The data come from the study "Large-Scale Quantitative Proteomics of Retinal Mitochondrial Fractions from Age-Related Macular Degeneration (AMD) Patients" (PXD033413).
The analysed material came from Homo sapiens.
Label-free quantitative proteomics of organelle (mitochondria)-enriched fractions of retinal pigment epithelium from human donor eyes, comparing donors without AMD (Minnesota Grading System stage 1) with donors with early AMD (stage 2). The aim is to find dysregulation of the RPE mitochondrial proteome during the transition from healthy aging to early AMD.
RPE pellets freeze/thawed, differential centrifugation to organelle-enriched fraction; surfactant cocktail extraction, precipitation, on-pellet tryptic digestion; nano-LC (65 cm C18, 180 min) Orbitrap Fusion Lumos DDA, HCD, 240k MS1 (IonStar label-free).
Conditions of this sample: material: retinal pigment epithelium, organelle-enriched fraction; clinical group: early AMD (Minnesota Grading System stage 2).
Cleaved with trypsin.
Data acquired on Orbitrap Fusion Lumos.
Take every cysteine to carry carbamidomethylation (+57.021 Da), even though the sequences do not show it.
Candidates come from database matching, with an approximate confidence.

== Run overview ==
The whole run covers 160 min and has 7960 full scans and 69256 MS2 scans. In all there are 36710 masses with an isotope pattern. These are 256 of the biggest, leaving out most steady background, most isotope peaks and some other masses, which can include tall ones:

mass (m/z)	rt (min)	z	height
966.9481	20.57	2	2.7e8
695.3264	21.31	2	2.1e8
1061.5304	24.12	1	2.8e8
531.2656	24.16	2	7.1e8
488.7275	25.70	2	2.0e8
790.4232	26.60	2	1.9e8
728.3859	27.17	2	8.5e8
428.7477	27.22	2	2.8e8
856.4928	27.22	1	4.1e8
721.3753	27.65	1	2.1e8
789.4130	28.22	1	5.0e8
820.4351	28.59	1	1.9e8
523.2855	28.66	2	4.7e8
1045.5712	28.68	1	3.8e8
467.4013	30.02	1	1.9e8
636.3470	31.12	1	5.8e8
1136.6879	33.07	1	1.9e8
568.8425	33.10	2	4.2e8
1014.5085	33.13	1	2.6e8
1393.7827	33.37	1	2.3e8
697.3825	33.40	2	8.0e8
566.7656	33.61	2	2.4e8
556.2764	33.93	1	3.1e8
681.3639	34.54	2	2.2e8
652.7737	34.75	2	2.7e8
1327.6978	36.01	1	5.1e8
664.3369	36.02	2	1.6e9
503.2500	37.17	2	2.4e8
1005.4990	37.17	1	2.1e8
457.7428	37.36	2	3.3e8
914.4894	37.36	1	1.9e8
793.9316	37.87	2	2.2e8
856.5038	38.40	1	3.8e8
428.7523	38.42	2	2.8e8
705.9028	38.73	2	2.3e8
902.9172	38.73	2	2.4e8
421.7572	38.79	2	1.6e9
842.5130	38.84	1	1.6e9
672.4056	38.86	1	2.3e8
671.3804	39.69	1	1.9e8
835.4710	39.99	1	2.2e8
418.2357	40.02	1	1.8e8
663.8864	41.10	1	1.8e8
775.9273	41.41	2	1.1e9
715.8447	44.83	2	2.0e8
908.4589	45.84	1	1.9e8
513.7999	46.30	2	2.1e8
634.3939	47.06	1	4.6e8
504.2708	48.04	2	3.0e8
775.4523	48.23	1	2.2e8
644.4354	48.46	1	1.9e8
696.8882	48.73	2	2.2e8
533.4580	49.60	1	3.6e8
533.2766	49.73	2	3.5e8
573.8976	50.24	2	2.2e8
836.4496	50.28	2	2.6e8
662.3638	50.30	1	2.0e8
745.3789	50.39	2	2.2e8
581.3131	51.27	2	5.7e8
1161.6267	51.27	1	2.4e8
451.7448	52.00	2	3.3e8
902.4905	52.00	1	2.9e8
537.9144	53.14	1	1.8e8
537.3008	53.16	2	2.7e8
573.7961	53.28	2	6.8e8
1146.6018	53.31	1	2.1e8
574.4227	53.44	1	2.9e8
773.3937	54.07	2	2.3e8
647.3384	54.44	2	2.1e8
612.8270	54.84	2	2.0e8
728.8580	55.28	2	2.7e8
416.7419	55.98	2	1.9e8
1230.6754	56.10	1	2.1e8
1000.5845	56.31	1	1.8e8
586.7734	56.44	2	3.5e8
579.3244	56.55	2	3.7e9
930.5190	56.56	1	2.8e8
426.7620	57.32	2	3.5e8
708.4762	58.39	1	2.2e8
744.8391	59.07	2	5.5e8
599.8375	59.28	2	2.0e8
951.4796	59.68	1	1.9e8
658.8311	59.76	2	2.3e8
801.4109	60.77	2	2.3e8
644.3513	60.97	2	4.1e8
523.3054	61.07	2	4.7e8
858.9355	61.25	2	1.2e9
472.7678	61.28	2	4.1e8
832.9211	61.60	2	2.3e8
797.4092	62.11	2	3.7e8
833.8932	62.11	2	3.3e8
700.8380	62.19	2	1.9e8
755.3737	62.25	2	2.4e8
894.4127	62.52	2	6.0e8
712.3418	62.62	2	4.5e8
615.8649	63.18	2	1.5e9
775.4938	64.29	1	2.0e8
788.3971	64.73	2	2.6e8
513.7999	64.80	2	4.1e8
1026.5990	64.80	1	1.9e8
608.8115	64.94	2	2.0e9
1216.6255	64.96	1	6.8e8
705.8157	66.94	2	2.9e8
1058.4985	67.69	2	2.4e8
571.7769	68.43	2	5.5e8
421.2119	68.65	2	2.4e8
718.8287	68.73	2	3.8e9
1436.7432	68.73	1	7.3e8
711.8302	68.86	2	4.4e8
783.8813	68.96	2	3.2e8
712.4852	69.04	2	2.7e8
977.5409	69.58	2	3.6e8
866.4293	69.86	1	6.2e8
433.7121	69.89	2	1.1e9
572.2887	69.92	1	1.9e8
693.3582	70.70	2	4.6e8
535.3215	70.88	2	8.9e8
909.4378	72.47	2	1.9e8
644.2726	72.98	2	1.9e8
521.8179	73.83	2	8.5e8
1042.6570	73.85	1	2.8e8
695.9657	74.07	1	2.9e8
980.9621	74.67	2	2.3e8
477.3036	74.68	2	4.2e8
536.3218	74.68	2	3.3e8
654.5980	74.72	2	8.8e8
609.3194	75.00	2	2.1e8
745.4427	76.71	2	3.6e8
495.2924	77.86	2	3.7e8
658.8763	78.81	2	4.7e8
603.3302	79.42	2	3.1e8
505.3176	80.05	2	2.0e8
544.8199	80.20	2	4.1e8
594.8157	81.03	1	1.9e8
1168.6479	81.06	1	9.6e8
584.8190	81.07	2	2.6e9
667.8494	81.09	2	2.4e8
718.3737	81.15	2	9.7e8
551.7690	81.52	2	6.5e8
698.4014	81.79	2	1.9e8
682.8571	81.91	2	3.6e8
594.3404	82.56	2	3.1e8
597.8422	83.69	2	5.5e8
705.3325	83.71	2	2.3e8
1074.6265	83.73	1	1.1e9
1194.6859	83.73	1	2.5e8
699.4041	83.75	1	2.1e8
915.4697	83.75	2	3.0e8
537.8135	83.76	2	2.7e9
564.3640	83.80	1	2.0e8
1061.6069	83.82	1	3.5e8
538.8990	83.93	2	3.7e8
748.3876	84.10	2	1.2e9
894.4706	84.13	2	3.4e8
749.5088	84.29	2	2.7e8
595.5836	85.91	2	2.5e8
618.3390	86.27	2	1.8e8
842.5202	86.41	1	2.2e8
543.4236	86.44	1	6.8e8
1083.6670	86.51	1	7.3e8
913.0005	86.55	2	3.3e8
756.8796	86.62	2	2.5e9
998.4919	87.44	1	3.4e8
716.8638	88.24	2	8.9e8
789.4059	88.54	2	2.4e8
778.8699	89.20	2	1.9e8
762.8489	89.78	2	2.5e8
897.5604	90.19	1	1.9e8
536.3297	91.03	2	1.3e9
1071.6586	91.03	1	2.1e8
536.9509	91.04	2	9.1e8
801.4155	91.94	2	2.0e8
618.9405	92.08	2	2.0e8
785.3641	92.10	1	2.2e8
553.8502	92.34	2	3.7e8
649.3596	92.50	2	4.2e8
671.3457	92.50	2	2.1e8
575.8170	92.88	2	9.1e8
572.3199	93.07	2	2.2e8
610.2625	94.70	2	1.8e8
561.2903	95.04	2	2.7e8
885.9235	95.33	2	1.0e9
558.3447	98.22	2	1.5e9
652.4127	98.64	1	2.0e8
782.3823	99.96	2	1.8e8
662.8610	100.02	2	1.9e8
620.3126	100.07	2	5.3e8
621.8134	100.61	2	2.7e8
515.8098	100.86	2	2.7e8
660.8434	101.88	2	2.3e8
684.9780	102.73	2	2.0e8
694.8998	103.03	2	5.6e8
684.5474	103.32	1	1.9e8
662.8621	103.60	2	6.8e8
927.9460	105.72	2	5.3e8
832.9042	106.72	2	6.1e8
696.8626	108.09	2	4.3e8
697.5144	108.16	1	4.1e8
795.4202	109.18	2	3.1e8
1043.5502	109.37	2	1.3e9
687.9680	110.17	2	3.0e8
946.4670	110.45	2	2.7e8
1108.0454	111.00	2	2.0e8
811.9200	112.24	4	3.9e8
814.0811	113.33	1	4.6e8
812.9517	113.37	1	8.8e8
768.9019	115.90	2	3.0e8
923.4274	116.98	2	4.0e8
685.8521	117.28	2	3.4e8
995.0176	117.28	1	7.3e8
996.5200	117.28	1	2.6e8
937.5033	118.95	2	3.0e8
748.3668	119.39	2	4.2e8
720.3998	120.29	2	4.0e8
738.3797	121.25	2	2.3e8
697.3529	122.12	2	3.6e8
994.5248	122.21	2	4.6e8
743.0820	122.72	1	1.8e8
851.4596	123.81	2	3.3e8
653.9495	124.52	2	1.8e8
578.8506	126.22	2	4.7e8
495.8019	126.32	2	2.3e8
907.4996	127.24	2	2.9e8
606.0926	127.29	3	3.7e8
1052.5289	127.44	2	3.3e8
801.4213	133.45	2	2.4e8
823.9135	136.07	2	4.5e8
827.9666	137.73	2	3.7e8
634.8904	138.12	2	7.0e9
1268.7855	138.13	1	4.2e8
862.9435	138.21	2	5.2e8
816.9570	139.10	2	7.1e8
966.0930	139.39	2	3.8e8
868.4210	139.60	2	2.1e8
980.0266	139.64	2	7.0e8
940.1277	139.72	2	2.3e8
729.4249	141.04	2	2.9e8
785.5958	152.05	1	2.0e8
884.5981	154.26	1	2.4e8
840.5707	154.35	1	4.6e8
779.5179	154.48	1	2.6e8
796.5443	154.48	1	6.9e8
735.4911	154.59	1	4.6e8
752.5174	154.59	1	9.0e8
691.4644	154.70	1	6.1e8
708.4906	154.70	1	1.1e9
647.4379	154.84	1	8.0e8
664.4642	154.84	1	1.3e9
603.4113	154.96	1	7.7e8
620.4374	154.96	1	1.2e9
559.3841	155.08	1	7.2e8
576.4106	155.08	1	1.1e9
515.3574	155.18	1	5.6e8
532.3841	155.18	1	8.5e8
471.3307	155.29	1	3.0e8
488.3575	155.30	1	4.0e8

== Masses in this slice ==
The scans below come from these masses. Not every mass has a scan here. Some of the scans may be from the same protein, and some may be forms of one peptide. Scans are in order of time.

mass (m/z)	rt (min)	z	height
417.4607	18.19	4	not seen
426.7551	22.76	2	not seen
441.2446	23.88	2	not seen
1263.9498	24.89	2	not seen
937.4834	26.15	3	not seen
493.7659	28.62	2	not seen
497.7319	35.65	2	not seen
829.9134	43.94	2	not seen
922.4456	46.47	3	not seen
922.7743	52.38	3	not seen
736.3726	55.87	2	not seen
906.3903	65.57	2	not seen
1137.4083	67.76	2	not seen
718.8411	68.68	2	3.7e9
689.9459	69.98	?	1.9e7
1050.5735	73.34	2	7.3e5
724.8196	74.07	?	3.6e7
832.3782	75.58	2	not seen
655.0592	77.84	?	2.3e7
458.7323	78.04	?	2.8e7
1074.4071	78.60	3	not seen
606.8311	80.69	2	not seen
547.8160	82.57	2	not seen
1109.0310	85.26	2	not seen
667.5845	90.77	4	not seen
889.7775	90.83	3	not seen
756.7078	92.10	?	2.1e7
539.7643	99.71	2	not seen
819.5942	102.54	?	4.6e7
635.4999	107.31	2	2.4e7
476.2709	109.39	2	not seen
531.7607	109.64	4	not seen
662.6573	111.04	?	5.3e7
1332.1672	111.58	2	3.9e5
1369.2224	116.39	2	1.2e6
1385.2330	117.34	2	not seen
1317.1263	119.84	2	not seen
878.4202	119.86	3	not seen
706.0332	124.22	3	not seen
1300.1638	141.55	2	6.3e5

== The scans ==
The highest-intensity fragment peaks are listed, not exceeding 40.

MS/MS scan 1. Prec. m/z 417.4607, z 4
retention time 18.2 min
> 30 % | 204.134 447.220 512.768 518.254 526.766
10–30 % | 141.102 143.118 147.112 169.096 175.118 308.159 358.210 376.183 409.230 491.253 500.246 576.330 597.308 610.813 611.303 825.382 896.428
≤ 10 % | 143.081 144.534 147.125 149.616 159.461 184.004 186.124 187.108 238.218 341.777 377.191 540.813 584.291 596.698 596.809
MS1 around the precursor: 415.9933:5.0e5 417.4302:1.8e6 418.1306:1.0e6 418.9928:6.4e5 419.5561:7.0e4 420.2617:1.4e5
Peptide call: KAEGGGGGGRPGAPAAGDGK, 90%
Protein: Heterogeneous nuclear ribonucleoprotein U (HNRNPU, Q00839)
Annotated peaks: b13++ (526.766) | y5+ (447.220) | y2+ (204.134) | y6+ (518.254) | y4+ (376.183) | y7++ (308.159) | b6+ (500.246) | internal AP (169.096) | y1+ (147.112) | internal AP-CO (141.102) | b12++ (491.253) | b15++ (610.813) | y14++ (584.291) | y2-H2O+ (186.124) | internal AA (143.081) | y2-NH3+ (187.108)

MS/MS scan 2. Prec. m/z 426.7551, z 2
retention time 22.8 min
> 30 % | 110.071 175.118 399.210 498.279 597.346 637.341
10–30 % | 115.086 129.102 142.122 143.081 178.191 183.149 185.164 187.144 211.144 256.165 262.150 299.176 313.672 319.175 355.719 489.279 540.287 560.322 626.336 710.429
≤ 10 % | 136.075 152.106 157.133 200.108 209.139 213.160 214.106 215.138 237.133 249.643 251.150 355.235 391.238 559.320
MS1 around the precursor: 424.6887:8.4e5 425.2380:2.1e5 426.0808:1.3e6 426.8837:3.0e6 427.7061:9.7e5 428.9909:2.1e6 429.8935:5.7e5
Peptide call: AAIVVHSR, 99%
Protein: Long-chain fatty acid transport protein 1 (SLC27A1, Q6PCB7) (or a close relative)
Annotated peaks: y5+ (597.346) | y4+ (498.279) | imm. H (110.071) | y3+ (399.210) | y1+ (175.118) | y6+ (710.429) | b3+ (256.165) | y5++ (299.176) | a2+ (115.086) | y2+ (262.150) | y6++ (355.719) | internal IV-CO (185.164) | b2+ (143.081) | y4++ (249.643) | internal IV (213.160) | internal VH (237.133) | internal VH-CO (209.139) | b4+ (355.235) | y7++ (391.238)

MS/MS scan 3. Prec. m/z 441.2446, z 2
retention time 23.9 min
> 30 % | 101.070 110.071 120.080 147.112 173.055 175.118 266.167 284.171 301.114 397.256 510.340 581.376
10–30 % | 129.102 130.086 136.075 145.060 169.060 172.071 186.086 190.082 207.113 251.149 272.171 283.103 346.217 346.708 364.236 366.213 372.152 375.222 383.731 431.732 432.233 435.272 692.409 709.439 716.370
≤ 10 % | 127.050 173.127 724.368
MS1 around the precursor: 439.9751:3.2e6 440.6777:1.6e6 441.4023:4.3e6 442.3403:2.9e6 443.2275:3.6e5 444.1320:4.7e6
Peptide call: DGQALLHK, 99%
Protein: Retinoid isomerohydrolase (RPE65, Q16518)
Annotated peaks: y5+ (581.376) | y2+ (284.171) | imm. H (110.071) | b2+ (173.055) | y4+ (510.340) | imm. Q (101.070) | b3+ (301.114) | y3+ (397.256) | y1+ (147.112) | a2+ (145.060) | internal LH (251.149) | y6-NH3++ (346.708) | b3-H2O+ (283.103) | y1-H2O+ (129.102) | y6-NH3+ (692.409) | b4+ (372.152) | y1-NH3+ (130.086) | internal ALLH (435.272) | internal GQ (186.086) | y7-NH3++ (375.222) | internal LLH (364.236) | y7++ (383.731) | y6+ (709.439)

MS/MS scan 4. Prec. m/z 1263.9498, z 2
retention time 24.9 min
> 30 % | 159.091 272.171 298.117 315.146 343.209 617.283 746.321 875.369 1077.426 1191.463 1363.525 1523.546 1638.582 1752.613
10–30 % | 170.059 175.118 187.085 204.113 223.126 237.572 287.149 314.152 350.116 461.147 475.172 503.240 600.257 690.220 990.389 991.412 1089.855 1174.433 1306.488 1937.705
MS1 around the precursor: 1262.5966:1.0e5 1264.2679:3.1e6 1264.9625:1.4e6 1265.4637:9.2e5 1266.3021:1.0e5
Peptide call: WQCDGQNDCGDNSDEENCAPR, 99%
Protein: Low-density lipoprotein receptor-related protein 2 (LRP2, P98164)
Annotated peaks: y2+ (272.171) | y12+ (1363.525) | y7+ (875.369) | y13+ (1523.546) | y10+ (1191.463) | imm. W (159.091) | b2+ (315.146) | y3+ (343.209) | y5+ (617.283) | y9+ (1077.426) | b2-NH3+ (298.117) | y14+ (1638.582) | y15+ (1752.613) | y6+ (746.321) | b3+ (475.172) | y4+ (503.240) | y8+ (990.389) | y17+ (1937.705) | internal QCDG (461.147) | y11+ (1306.488) | y1+ (175.118) | y10-NH3+ (1174.433) | y5-NH3+ (600.257) | a2+ (287.149)

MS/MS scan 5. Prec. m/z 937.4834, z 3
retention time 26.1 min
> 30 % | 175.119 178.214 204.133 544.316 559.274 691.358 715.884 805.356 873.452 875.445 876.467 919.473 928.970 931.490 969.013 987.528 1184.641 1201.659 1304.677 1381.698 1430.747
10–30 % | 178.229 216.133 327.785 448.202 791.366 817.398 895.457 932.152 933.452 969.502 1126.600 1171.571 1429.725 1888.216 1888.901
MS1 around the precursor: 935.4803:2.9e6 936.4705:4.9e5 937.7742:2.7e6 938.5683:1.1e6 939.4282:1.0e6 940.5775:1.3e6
Peptide call: KSDLDTSKPLSEKPITHKVEEEDGK, 90%
Protein: Solute carrier family 12 member 2 (SLC12A2, P55011)
Annotated peaks: y12+ (1381.698) | b8+ (875.445) | y7+ (805.356) | y2+ (204.133) | b5+ (559.274) | y12++ (691.358) | p-H2O+++ (931.490) | b13+ (1429.725) | y20++ (1126.600) | y10+ (1171.571) | y8+ (933.452) | b2+ (216.133) | y4+ (448.202)

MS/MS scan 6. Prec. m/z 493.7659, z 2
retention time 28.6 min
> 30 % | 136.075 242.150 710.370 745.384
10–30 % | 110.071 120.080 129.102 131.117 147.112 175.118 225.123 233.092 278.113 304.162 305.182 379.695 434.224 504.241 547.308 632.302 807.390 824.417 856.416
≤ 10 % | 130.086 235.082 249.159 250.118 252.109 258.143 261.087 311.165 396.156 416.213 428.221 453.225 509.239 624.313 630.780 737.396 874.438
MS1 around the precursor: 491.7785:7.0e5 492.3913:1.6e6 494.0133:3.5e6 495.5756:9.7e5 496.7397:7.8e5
Peptide call: LQLQAEER, 99%
Protein: Fibroblast growth factor 2 (FGF2, P09038)
Annotated peaks: y6+ (745.384) | b2+ (242.150) | y5+ (632.302) | y4+ (504.241) | y1+ (175.118) | y7-NH3+ (856.416) | b2-NH3+ (225.123) | y2+ (304.162) | y7-H2O++ (428.221)
Probable second peptide in the scan: YNYIEGTK/2 at m/z 494.24, with y1+ (147.112) | b2+ (278.113) | y3+ (305.182) | y4+ (434.224) | y5+ (547.308) | y6+ (710.370) | y7+ (824.417)

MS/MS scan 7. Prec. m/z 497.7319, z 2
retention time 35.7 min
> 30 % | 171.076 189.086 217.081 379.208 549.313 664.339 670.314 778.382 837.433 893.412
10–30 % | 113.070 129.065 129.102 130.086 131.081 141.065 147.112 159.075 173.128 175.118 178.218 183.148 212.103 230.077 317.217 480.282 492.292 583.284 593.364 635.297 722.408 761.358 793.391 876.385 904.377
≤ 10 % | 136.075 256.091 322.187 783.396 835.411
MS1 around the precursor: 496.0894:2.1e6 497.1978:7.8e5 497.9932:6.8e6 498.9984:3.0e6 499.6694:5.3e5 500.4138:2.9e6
Peptide call: TDNDGLGFR, 99%
Protein: Low-density lipoprotein receptor-related protein 2 (LRP2, P98164)
Annotated peaks: y7+ (778.382) | y5+ (549.313) | y3+ (379.208) | b2+ (217.081) | a2+ (189.086) | y6+ (664.339) | y8+ (893.412) | y1+ (175.118) | y4+ (492.292) | y8-NH3+ (876.385) | y7-NH3+ (761.358) | internal DN (230.077) | y2+ (322.187)

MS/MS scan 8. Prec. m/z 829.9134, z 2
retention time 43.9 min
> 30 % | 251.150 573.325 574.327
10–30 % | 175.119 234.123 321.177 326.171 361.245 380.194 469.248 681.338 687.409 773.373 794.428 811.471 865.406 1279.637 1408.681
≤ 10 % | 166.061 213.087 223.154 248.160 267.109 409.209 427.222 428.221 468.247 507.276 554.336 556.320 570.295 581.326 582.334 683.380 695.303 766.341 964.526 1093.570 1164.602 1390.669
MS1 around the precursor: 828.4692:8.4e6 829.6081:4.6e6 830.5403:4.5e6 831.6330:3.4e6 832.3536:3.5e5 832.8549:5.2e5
Peptide call: LHEDAEAVLSSSVSSK, 99%
Protein: Mitochondrial coenzyme A transporter SLC25A42 (SLC25A42, Q86VD7)
Annotated peaks: b2+ (251.150) | y14+ (1408.681) | y15++ (773.373) | b3+ (380.194) | y13+ (1279.637) | y7+ (681.338) | y8+ (794.428) | b8+ (865.406) | y3+ (321.177) | y12+ (1164.602) | y11+ (1093.570) | y10+ (964.526) | b6+ (695.303) | b7+ (766.341) | a2+ (223.154) | y5+ (507.276) | y14-H2O+ (1390.669)

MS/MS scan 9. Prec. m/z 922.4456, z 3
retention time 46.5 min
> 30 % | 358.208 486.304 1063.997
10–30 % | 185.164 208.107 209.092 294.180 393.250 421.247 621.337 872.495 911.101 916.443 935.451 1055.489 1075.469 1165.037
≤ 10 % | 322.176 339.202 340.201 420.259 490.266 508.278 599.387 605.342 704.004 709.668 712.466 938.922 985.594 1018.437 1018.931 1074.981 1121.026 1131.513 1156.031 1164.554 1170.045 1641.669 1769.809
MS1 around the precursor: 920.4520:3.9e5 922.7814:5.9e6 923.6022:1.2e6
Peptide call: QPIVSNPCGTNNGGCSHLCLIKPGGK, 90%
Protein: Low-density lipoprotein receptor-related protein 2 (LRP2, P98164)
Annotated peaks: y4+ (358.208) | y20++ (1063.997) | y5+ (486.304) | p-H2O+++ (916.443) | b4-NH3+ (421.247) | b2-H2O+ (208.107) | y8+ (872.495) | y20-NH3++ (1055.489) | b20-NH3++ (1075.469) | b6-H2O+ (621.337) | y18++ (935.451) | b2-NH3+ (209.092) | b19-NH3++ (1018.931) | b21-H2O++ (1131.513) | y22++ (1164.554) | b3+ (339.202) | y9+ (985.594) | y21++ (1121.026) | b20-H2O++ (1074.981) | b3-NH3+ (322.176) | b5-NH3+ (508.278) | y22-NH3++ (1156.031) | y6+ (599.387) | b19-H2O++ (1018.437) | b4-H2O+ (420.259) | y7+ (712.466) | y11++ (605.342) | b18-NH3++ (938.922)

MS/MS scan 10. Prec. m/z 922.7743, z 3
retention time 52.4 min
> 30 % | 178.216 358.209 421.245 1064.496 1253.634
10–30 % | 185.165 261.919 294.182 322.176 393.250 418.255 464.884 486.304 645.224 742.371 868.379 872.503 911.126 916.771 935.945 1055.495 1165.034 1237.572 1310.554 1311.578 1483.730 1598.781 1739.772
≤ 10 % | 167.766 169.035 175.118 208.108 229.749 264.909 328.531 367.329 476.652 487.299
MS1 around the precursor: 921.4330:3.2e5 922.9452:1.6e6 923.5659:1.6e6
Relative to scan 9, this peptide measures about 0.99 Da heavier. The peaks in common include that scan's y4+, y5+ and y8+. Shifted by that mass, divided by the ion's charge: scan 9's y18++ to 935.945, y20++ to 1064.496, y22++ to 1165.034.
Peptide call: QPIVSNPCGTNN(deam)GGCSHLCLIKPGGK, 85%
Protein: Low-density lipoprotein receptor-related protein 2 (LRP2, P98164)
Annotated peaks: y4+ (358.209) | y20++ (1064.496) | b4-NH3+ (421.245) | p-H2O+++ (916.771) | y8+ (872.503) | y14+ (1483.730) | y5+ (486.304) | y20-H2O++ (1055.495) | y14++ (742.371) | y18++ (935.945) | y22++ (1165.034) | y15+ (1598.781) | b3-NH3+ (322.176) | b2-H2O+ (208.108)

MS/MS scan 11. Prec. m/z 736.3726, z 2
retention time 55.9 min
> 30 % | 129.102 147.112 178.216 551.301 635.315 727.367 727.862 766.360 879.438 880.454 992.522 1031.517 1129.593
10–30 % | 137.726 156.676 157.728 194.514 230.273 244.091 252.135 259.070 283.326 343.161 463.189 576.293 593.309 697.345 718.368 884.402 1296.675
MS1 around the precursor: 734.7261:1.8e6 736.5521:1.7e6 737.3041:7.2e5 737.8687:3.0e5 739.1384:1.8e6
Peptide call: QDVHLLMTNCIK, 99%
Protein: AP-1 complex subunit gamma-1 (AP1G1, O43747)
Annotated peaks: y7+ (879.438) | p-NH3++ (727.862) | y8+ (992.522) | y1-H2O+ (129.102) | y6+ (766.360) | p-H2O++ (727.367) | y5+ (635.315) | y9+ (1129.593) | y1+ (147.112) | b2+ (244.091) | b3+ (343.161) | b4-NH3+ (463.189) | b5+ (593.309)

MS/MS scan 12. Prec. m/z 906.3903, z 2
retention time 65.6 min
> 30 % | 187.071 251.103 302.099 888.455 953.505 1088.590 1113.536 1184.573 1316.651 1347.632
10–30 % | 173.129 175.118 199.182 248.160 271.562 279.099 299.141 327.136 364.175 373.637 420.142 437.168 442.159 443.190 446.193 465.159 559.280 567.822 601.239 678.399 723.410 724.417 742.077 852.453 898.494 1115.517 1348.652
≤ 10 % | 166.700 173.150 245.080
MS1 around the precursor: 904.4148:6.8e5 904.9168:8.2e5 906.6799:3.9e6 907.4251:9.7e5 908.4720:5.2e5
Peptide call: GEDYYACTETNFITK, 99%
Protein: Retinoid isomerohydrolase (RPE65, Q16518)
Annotated peaks: b3+ (302.099) | y10+ (1184.573) | y9+ (1113.536) | b2+ (187.071) | y8+ (953.505) | y11+ (1347.632) | internal DY-CO (251.103) | y2+ (248.160) | y7+ (852.453) | a4+ (437.168) | internal DY (279.099) | b4+ (465.159) | internal YY-CO (299.141) | y6+ (723.410) | internal YY (327.136) | internal TETN (446.193) | internal ED (245.080)

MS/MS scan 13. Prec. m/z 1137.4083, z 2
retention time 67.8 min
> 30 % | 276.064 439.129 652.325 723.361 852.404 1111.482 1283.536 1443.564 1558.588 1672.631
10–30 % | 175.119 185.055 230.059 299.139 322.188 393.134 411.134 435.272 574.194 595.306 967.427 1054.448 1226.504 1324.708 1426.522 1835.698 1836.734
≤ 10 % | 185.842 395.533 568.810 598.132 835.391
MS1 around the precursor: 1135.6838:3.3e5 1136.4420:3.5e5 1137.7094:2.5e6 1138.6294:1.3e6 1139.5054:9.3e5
Peptide call: CDYYNDCGDGSDEAGCLFR, 99%
Protein: Low-density lipoprotein receptor-related protein 2 (LRP2, P98164)
Annotated peaks: b2+ (276.064) | b3+ (439.129) | y10+ (1111.482) | y12+ (1283.536) | y13+ (1443.564) | y7+ (852.404) | y15+ (1672.631) | y5+ (652.325) | y14+ (1558.588) | y6+ (723.361) | a3+ (411.134) | y1+ (175.119) | y2+ (322.188) | y8+ (967.427) | y11+ (1226.504) | y16+ (1835.698) | y3+ (435.272) | y4+ (595.306)

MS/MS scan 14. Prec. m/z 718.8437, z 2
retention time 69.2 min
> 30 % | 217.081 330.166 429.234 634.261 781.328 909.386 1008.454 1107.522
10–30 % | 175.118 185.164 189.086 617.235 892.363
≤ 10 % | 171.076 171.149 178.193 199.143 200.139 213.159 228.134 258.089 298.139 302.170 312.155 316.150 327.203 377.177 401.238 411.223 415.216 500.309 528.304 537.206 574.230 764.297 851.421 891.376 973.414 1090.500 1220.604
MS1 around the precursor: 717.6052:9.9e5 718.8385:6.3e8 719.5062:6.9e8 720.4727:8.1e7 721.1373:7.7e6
Peptide call: SEIVVQFPCSDR, 99%
Protein: Retinoid isomerohydrolase (RPE65, Q16518)
Annotated peaks: y8+ (1008.454) | b3+ (330.166) | y7+ (909.386) | b2+ (217.081) | y5+ (634.261) | y6+ (781.328) | y9+ (1107.522) | b4+ (429.234) | y7-NH3+ (892.363) | a2+ (189.086) | y1+ (175.118) | y5-NH3+ (617.235) | internal IV-CO (185.164) | y7-H2O+ (891.376) | y10+ (1220.604) | a4+ (401.238) | internal VQ (228.134) | internal IV (213.159) | internal VVQ (327.203) | internal VV-CO (171.149) | y4+ (537.206) | b3-H2O+ (312.155) | y9-NH3+ (1090.500) | y6-NH3+ (764.297) | b4-H2O+ (411.223) | b5+ (528.304) | a3+ (302.170) | internal VQ-CO (200.139) | y3+ (377.177) | internal VV (199.143) | a5+ (500.309) | internal PC (258.089)

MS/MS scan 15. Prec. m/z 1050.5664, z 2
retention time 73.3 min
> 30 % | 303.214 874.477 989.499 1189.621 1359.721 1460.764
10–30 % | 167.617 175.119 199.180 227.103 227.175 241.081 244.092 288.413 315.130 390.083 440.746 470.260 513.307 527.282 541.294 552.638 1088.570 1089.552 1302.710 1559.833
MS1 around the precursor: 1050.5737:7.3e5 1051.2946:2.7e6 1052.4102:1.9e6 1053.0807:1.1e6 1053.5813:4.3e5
Peptide call: LIQDAVTGLTVN(deam)GQITGDKR, 99%
Protein: Inter-alpha-trypsin inhibitor heavy chain H3 (ITIH3, Q06033)
Annotated peaks: y2+ (303.214) | y8+ (874.477) | y14+ (1460.764) | y9+ (989.499) | y13+ (1359.721) | y11+ (1189.621) | y15+ (1559.833) | y10+ (1088.570) | y12+ (1302.710) | a2+ (199.180) | y1+ (175.119) | internal QD (244.092) | b5+ (541.294) | b4+ (470.260) | internal QDA (315.130) | b2+ (227.175)

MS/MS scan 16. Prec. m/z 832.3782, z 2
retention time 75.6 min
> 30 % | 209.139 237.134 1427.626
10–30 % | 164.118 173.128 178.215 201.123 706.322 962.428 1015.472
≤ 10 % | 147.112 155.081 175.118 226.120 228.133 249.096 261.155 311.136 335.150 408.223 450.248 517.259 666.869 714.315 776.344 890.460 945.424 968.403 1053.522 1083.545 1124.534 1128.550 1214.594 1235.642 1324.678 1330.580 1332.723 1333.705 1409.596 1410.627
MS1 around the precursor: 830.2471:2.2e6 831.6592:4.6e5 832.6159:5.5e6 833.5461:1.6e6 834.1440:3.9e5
Peptide call: HVPGASFFDIEECR, 90%
Protein: Thiosulfate sulfurtransferase (TST, Q16762)
Annotated peaks: a2+ (209.139) | y12+ (1427.626) | b2+ (237.134) | y5+ (706.322) | y2+ (335.150) | y1+ (175.118) | b10-H2O+ (1053.522) | internal PGA (226.120) | y7+ (968.403) | y11+ (1330.580) | y12++ (714.315) | internal PG (155.081) | y12-H2O+ (1409.596)

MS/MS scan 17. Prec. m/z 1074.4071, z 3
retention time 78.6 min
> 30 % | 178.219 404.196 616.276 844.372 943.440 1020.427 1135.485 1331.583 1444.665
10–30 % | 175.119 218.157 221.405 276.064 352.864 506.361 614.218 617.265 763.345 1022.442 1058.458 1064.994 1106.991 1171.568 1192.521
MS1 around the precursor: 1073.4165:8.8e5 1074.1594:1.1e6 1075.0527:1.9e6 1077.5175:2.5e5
Peptide call: CDGDDDCGDGSDEELHLCLDVPCNSPNR, 90%
Protein: Low-density lipoprotein receptor-related protein 2 (LRP2, P98164)
Annotated peaks: y7+ (844.372) | y8+ (943.440) | y11+ (1331.583) | y12+ (1444.665) | y9+ (1058.458) | y21++ (1192.521) | b2+ (276.064) | y1+ (175.119)

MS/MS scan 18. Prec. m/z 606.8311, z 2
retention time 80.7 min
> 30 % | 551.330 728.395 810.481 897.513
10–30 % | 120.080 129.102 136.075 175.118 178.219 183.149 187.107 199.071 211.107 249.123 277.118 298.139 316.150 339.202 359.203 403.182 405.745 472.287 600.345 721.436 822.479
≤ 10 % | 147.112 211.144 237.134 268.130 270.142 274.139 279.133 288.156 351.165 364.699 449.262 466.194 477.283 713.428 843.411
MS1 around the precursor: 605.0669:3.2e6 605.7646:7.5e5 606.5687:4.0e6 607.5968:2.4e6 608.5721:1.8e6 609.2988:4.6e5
Peptide call: (ac)-SSVSPIQIPSR, 99%
Protein: Lon protease homolog 2, peroxisomal (LONP2, Q86WA8)
Annotated peaks: y7+ (810.481) | y8+ (897.513) | y3+ (359.203) | b3-H2O+ (298.139) | y5+ (600.345) | b3+ (316.150) | b2-H2O+ (199.071) | y4+ (472.287) | y7++ (405.745) | y1+ (175.118) | b4+ (403.182) | internal PI-CO (183.149) | internal PIQ (339.202) | internal SV (187.107) | internal SVS (274.139) | internal PI (211.144) | y8++ (449.262) | a3+ (288.156) | y6+ (713.428)

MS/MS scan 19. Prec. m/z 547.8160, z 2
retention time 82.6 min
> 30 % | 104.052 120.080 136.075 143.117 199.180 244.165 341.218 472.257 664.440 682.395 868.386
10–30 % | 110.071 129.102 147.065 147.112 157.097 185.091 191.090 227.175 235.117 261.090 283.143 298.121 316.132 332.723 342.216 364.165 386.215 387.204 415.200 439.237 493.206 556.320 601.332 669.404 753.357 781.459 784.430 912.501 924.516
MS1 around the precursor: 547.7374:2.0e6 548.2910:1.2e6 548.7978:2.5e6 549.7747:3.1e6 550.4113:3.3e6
Peptide call: GLMEPLLPPK, 99%
Protein: Glutaminyl-peptide cyclotransferase-like protein (QPCTL, Q9NXS2)
Annotated peaks: y3+ (341.218) | y2+ (244.165) | y6+ (664.440) | imm. M (104.052) | a2+ (143.117) | y1-H2O+ (129.102) | y1+ (147.112) | y6++ (332.723) | y8+ (924.516)

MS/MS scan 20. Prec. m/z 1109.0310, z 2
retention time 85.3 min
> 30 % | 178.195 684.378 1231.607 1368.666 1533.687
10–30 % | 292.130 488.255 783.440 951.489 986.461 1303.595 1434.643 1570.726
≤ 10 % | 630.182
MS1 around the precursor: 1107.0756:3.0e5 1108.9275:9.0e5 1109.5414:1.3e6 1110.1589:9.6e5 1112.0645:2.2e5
Peptide call: GFSLELSDHSETMVPVAGQGR, 90%
Protein: Low-density lipoprotein receptor-related protein 2 (LRP2, P98164)
Annotated peaks: y7+ (684.378) | y12+ (1231.607) | y13+ (1368.666) | b14+ (1533.687) | y15+ (1570.726) | y8+ (783.440) | b13+ (1434.643) | b9+ (986.461) | y5+ (488.255) | b12+ (1303.595) | b3+ (292.130)

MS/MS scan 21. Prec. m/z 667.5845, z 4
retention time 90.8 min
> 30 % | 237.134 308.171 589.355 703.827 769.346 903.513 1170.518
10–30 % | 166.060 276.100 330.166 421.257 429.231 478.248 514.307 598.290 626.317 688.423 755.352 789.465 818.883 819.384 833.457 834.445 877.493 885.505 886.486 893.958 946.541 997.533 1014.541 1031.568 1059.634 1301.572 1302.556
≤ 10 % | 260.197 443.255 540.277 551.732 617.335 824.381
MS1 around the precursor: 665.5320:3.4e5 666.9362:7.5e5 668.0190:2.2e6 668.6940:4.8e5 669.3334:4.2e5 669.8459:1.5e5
Peptide call: VHAIQCDVRDPDMVQNTVSELIK, 99%
Protein: 2,4-dienoyl-CoA reductase [(3E)-enoyl-CoA-producing], mitochondrial (DECR1, Q16698)
Annotated peaks: b12++ (703.827) | b13++ (769.346) | b2+ (237.134) | y5+ (589.355) | b3+ (308.171) | y8+ (903.513) | y6+ (688.423) | y9-NH3+ (1014.541) | b14++ M+1 (819.384) | b14++ (818.883) | y8-NH3+ (886.486) | y8-H2O+ (885.505) | b4+ (421.257) | internal SEL (330.166) | y7+ (789.465) | internal VSEL (429.231) | y9+ (1031.568) | b7+ (824.381) | y8-H2O++ (443.255) | b9++ (540.277) | y2+ (260.197)
Probable second peptide in the scan: M(ox)QLLEIITTEK/2 at m/z 667.86, with b2+ (276.100) | y4+ (478.248) | y7+ (833.457) | y8+ (946.541) | y9+ (1059.634)

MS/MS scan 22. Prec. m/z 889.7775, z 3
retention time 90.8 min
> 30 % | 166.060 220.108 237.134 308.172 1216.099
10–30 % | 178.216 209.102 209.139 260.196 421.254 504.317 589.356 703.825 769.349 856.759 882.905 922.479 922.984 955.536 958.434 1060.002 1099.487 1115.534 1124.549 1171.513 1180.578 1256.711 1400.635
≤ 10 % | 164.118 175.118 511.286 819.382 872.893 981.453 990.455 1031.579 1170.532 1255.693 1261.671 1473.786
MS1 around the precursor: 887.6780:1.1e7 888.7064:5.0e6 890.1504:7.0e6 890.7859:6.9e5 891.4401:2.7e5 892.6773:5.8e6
The same neutral mass as scan 21, at another charge and at about the same time. Shared peaks include that scan's b2+, b3+, b4+, b12++, b13++, y2+, y5+ and y9+.
Peptide call: VHAIQCDVRDPDMVQNTVSELIK, 99%
Protein: 2,4-dienoyl-CoA reductase [(3E)-enoyl-CoA-producing], mitochondrial (DECR1, Q16698)
Annotated peaks: b2+ (237.134) | b3+ (308.172) | y21++ (1216.099) | y2+ (260.196) | y16++ M+1 (922.984) | a2+ (209.139) | y5+ (589.356) | y20++ (1180.578) | y22+++ (856.759) | b13++ (769.349) | internal HA (209.102) | y16++ (922.479) | b12++ (703.825) | b15++ (882.905) | b4+ (421.254) | y18++ (1060.002) | y19-NH3++ (1115.534) | y9+ (1031.579) | b17++ (990.455) | y11+ (1261.671) | b17-H2O++ (981.453)

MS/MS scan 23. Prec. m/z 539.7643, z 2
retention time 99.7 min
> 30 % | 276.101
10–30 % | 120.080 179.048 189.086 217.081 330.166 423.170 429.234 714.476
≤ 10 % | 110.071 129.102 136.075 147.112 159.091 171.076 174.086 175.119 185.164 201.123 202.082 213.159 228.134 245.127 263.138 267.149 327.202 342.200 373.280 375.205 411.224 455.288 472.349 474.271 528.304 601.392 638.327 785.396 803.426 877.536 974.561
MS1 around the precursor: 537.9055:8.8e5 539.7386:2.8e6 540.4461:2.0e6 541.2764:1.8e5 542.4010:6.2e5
Compared with scan 14, this peptide measures about 358.16 Da lighter. Recurring here: scan 14's b2+, b3+, b4+ and b5+. Shifted by that mass: scan 14's y4+ to 179.048 (y1+ here), y5+ to 276.101 (y2+ here), y6+ to 423.170 (y3+ here).
Peptide call: SEIVVQFPC, 99%
Protein: Retinoid isomerohydrolase (RPE65, Q16518)
Annotated peaks: y2+ (276.101) | b2+ (217.081) | b3+ (330.166) | y3+ (423.170) | y1+ (179.048) | b4+ (429.234) | imm. F (120.080) | a2+ (189.086) | internal VVQ (327.202) | internal VQ (228.134) | internal IV (213.159) | internal IV-CO (185.164) | b5+ (528.304) | internal EIV (342.200) | internal FP (245.127) | internal VVQF (474.271) | internal VQF (375.205) | b7+ (803.426) | b4-H2O+ (411.224)

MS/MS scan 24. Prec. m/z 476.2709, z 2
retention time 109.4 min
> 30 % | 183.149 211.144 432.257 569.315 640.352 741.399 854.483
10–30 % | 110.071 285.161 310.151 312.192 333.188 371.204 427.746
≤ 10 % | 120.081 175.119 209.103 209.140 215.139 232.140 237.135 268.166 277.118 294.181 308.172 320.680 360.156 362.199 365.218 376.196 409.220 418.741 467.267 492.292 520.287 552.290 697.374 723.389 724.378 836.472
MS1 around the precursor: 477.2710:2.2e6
Peptide call: PLTAHVTGR, 99%
Protein: Retinoid isomerohydrolase (RPE65, Q16518)
Annotated peaks: y7+ (741.399) | a2+ (183.149) | y5+ (569.315) | y6+ (640.352) | y4+ (432.257) | b2+ (211.144) | y8+ (854.483) | y5++ (285.161) | y3+ (333.188) | y7++ (371.204) | b3+ (312.192) | internal TAH (310.151) | y8++ (427.746) | imm. H (110.071) | y6++ (320.680) | y1+ (175.119) | internal HV (237.135) | p-H2O++ (467.267) | b3-H2O+ (294.181) | internal TAHV (409.220) | internal AH (209.103) | internal HV-CO (209.140) | y2+ (232.140) | y7-NH3+ (724.378) | y5-NH3+ (552.290) | b4-H2O+ (365.218) | y7-H2O++ (362.199) | a5+ (492.292) | b5+ (520.287) | y7-H2O+ (723.389) | internal AHV (308.172) | internal LT (215.139) | y8-H2O+ (836.472) | y8-H2O++ (418.741)

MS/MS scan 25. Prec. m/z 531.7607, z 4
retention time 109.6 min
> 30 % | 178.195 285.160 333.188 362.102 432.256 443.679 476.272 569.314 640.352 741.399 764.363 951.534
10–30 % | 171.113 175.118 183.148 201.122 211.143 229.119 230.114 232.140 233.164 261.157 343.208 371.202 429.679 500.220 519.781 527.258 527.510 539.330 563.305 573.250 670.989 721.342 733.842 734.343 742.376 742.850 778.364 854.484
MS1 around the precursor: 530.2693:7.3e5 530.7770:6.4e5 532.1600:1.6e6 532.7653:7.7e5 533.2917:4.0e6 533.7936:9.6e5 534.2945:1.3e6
Against scan 24, the neutral mass is about 1172.49 Da heavier. The peaks in common include scan 24's y3+, y4+, y5+, y5++, y6+, y7+, y7++ and y8+.
Peptide call: LFETVEELSSPLTAHVTGR with a calcium ion in place of two protons (+37.947 Da) (unlocalised), 90%
Protein: Retinoid isomerohydrolase (RPE65, Q16518)
Annotated peaks: y4+ (432.256) | y3+ (333.188) | y9++ (476.272) | y7+ (741.399) | y5+ (569.314) | y5++ (285.160) | y6+ (640.352) | y9+ (951.534) | y10++ (519.781) | a2+ (233.164) | y8+ (854.484) | p-H2O++++ (527.258) | y11++ (563.305) | internal VE (229.119) | internal TV (201.122) | y18+++ (670.989) | p-NH3++++ (527.510) | y7++ (371.202) | y2+ (232.140) | y1+ (175.118) | internal PL (211.143) | b2+ (261.157) | internal PL-CO (183.148)

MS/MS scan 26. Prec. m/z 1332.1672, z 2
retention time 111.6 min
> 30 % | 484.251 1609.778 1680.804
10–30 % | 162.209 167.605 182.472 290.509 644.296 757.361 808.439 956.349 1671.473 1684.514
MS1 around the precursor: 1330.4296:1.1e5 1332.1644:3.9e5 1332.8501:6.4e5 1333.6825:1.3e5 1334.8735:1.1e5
Peptide call: VINATEELIAGSTGPWESPQVPPDR, 60%
Protein: Rab effector MyRIP (MYRIP, Q8NFW9), if the peptide is right
Annotated peaks: y4+ (484.251) | y16+ (1680.804) | y15+ (1609.778) | y7+ (808.439) | b7+ (757.361)

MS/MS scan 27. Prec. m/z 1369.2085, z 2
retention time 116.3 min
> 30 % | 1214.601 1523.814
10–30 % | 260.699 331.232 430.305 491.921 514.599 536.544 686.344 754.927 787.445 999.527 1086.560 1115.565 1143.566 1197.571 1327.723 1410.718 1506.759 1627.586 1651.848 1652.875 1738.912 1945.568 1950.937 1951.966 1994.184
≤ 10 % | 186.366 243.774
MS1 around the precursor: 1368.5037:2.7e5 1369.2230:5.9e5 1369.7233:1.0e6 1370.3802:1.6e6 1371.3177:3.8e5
Peptide call: SVDRLDETNLAPVLQSPDGNWVALK, 90%
Protein: Rab effector MyRIP (MYRIP, Q8NFW9)
Annotated peaks: b11+ (1214.601) | b14+ (1523.814) | b6+ (686.344) | y7+ (787.445) | y10+ (1086.560) | y3+ (331.232) | b10+ (1143.566) | b15+ (1651.848) | b13+ (1410.718) | b14-NH3+ (1506.759) | y9+ (999.527) | b16+ (1738.912) | y12+ (1327.723) | a10+ (1115.565) | b11-NH3+ (1197.571) | y4+ (430.305)

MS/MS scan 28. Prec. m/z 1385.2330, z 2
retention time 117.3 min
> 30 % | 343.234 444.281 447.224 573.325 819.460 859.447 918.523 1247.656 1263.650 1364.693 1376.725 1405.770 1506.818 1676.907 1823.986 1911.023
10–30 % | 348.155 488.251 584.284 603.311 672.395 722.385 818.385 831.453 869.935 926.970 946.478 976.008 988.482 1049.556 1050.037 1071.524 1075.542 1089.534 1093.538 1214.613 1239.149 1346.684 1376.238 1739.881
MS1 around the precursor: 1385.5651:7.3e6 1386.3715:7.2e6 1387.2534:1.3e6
Peptide call: FKPSYVHSFGLTPNYIVFVETPVK, 99%
Protein: Retinoid isomerohydrolase (RPE65, Q16518)
Annotated peaks: y3+ (343.234) | y12+ (1405.770) | y4+ (444.281) | b7+ (859.447) | y22++ (1247.656) | y13+ (1506.818) | y15+ (1676.907) | b12+ (1364.693) | p-NH3++ (1376.725) | b11+ (1263.650) | y16+ (1823.986) | y8+ (918.523) | y7+ (819.460) | y17+ (1911.023) | internal PSYV (447.224) | y5+ (573.325) | internal PSYVH (584.284) | y6+ (672.395) | internal PSY (348.155) | b8+ (946.478) | b9+ (1093.538) | b6+ (722.385) | b12-H2O+ (1346.684) | b17++ (976.008) | b15++ (869.935) | a7+ (831.453) | y22-NH3++ (1239.149) | internal PNYI (488.251) | p-H2O++ (1376.238) | b9-H2O+ (1075.542)

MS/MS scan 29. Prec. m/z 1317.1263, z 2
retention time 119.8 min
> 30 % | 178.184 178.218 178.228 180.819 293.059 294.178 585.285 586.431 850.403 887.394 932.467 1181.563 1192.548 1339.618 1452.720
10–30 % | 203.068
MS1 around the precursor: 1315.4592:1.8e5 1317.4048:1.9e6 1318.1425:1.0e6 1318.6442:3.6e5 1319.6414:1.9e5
Peptide call: LPSTGEGTQFYLFENVDNAQQFK, 90%
Protein: Heme oxygenase 2 (HMOX2, P30519)
Annotated peaks: y12+ (1452.720) | y11+ (1339.618) | y7+ (850.403) | y10+ (1192.548) | b11+ (1181.563) | b6+ (585.285) | y2+ (294.178)

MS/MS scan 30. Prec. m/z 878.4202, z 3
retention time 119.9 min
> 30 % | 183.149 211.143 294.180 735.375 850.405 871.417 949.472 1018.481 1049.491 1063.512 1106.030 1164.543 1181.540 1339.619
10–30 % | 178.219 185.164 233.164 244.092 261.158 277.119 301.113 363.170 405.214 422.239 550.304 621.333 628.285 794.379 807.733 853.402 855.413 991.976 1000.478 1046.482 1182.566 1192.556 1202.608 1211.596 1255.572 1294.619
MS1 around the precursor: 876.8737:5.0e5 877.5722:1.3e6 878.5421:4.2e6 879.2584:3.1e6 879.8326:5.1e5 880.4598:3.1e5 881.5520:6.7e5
The same neutral mass as scan 29, in a different charge state and at about the same time. The peaks in common include scan 29's b11+, y2+, y7+, y10+ and y11+.
Peptide call: LPSTGEGTQFYLFENVDNAQQFK, 99%
Protein: Heme oxygenase 2 (HMOX2, P30519)
Annotated peaks: b10+ (1018.481) | y7+ (850.405) | b9+ (871.417) | b11+ (1181.540) | a2+ (183.149) | y8+ (949.472) | y9+ (1063.512) | b2+ (211.143) | y6+ (735.375) | y11+ (1339.619) | y2+ (294.180) | y3-NH3+ (405.214) | y10+ (1192.556) | b9-H2O+ (853.402) | internal FE (277.119) | y5+ (621.333) | y3+ (422.239) | b10-H2O+ (1000.478) | b12+ (1294.619) | internal DNA (301.113) | internal LF (261.158) | internal EN (244.092) | internal LF-CO (233.164) | y9-NH3+ (1046.482)

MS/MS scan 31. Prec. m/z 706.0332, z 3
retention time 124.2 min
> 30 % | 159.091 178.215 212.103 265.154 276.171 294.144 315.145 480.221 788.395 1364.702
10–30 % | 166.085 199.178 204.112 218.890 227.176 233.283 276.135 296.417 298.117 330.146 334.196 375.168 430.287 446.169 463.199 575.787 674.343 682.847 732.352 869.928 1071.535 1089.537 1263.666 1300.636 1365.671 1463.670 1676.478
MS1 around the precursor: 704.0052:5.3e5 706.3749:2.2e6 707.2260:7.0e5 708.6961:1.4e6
Relative to scan 28, this peptide measures about 653.37 Da lighter. Shared peaks include that scan's b11+, b12+ and b15++. Moved by the same mass: that scan's y7+ to 166.085 (y1+ here), y8+ to 265.154 (y2+ here).
Peptide call: FKPSYVHSFGLTPNYIVF, 90%
Protein: Retinoid isomerohydrolase (RPE65, Q16518)
Annotated peaks: b14++ (788.395) | y2+ (265.154) | b2+ (276.171) | b12+ (1364.702) | b15++ (869.928) | b11+ (1263.666) | internal PNY (375.168) | b12++ (682.847) | b12-NH3++ (674.343) | y1+ (166.085) | b10++ (575.787)

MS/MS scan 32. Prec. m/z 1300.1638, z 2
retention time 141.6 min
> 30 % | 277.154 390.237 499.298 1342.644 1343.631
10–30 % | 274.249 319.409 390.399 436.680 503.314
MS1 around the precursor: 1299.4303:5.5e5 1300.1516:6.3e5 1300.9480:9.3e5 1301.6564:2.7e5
Peptide call: LYILLPLDCGVPDNLSMADPNIR, 60%
Protein: Stimulator of interferon genes protein (STING1, Q86WV6), if the peptide is right
Annotated peaks: y4+ (499.298) | y12+ (1342.644) | b2+ (277.154) | b3+ (390.237) | b4+ (503.314)

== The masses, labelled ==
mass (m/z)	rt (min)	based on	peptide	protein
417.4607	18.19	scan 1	KAEGGGGGGRPGAPAAGDGK	HNRNPU
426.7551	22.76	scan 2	AAIVVHSR	SLC27A1 (or a close relative)
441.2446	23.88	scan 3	DGQALLHK	RPE65
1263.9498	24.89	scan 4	WQCDGQNDCGDNSDEENCAPR	LRP2
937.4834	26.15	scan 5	KSDLDTSKPLSEKPITHKVEEEDGK	SLC12A2
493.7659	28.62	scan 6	LQLQAEER	FGF2
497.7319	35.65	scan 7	TDNDGLGFR	LRP2
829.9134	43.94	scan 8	LHEDAEAVLSSSVSSK	SLC25A42
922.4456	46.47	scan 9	QPIVSNPCGTNNGGCSHLCLIKPGGK	LRP2
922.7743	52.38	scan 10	QPIVSNPCGTNN(deam)GGCSHLCLIKPGGK	LRP2
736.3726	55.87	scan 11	QDVHLLMTNCIK	AP1G1
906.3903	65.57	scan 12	GEDYYACTETNFITK	RPE65
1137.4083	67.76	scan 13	CDYYNDCGDGSDEAGCLFR	LRP2
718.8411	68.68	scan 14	SEIVVQFPCSDR	RPE65
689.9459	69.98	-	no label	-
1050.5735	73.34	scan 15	LIQDAVTGLTVN(deam)GQITGDKR	ITIH3
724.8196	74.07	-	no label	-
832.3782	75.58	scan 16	HVPGASFFDIEECR	TST
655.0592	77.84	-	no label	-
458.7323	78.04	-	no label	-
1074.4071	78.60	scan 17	CDGDDDCGDGSDEELHLCLDVPCNSPNR	LRP2
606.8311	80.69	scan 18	(ac)-SSVSPIQIPSR	LONP2
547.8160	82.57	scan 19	GLMEPLLPPK	QPCTL
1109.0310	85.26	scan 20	GFSLELSDHSETMVPVAGQGR	LRP2
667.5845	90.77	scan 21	VHAIQCDVRDPDMVQNTVSELIK	DECR1
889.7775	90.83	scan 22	VHAIQCDVRDPDMVQNTVSELIK	DECR1
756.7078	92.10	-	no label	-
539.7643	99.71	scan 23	SEIVVQFPC	RPE65
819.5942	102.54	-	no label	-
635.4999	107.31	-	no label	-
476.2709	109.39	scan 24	PLTAHVTGR	RPE65
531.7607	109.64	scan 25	LFETVEELSSPLTAHVTGR with a calcium ion in place of two protons (+37.947 Da) (unlocalised)	RPE65
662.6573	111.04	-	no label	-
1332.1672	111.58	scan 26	VINATEELIAGSTGPWESPQVPPDR (uncertain)	MYRIP, if the peptide is right
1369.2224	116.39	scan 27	SVDRLDETNLAPVLQSPDGNWVALK	MYRIP
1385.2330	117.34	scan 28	FKPSYVHSFGLTPNYIVFVETPVK	RPE65
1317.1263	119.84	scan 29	LPSTGEGTQFYLFENVDNAQQFK	HMOX2
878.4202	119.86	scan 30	LPSTGEGTQFYLFENVDNAQQFK	HMOX2
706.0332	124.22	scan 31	FKPSYVHSFGLTPNYIVF	RPE65
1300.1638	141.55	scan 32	LYILLPLDCGVPDNLSMADPNIR (uncertain)	STING1, if the peptide is right

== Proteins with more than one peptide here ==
- Scans 3, 12, 14, 23, 24, 25, 28 and 31: 8 peptides of Retinoid isomerohydrolase (RPE65, Q16518). These scans cover residues 15-33, 62-69, 140-154 and 223-258 of its 533 residues.
- Scans 4, 7, 9, 10, 13, 17 and 20: 6 peptides of Low-density lipoprotein receptor-related protein 2 (LRP2, P98164). These scans cover residues 680-688, 2075-2095, 2760-2778, 3462-3487, 3737-3757 and 3861-3888 of its 4655 residues.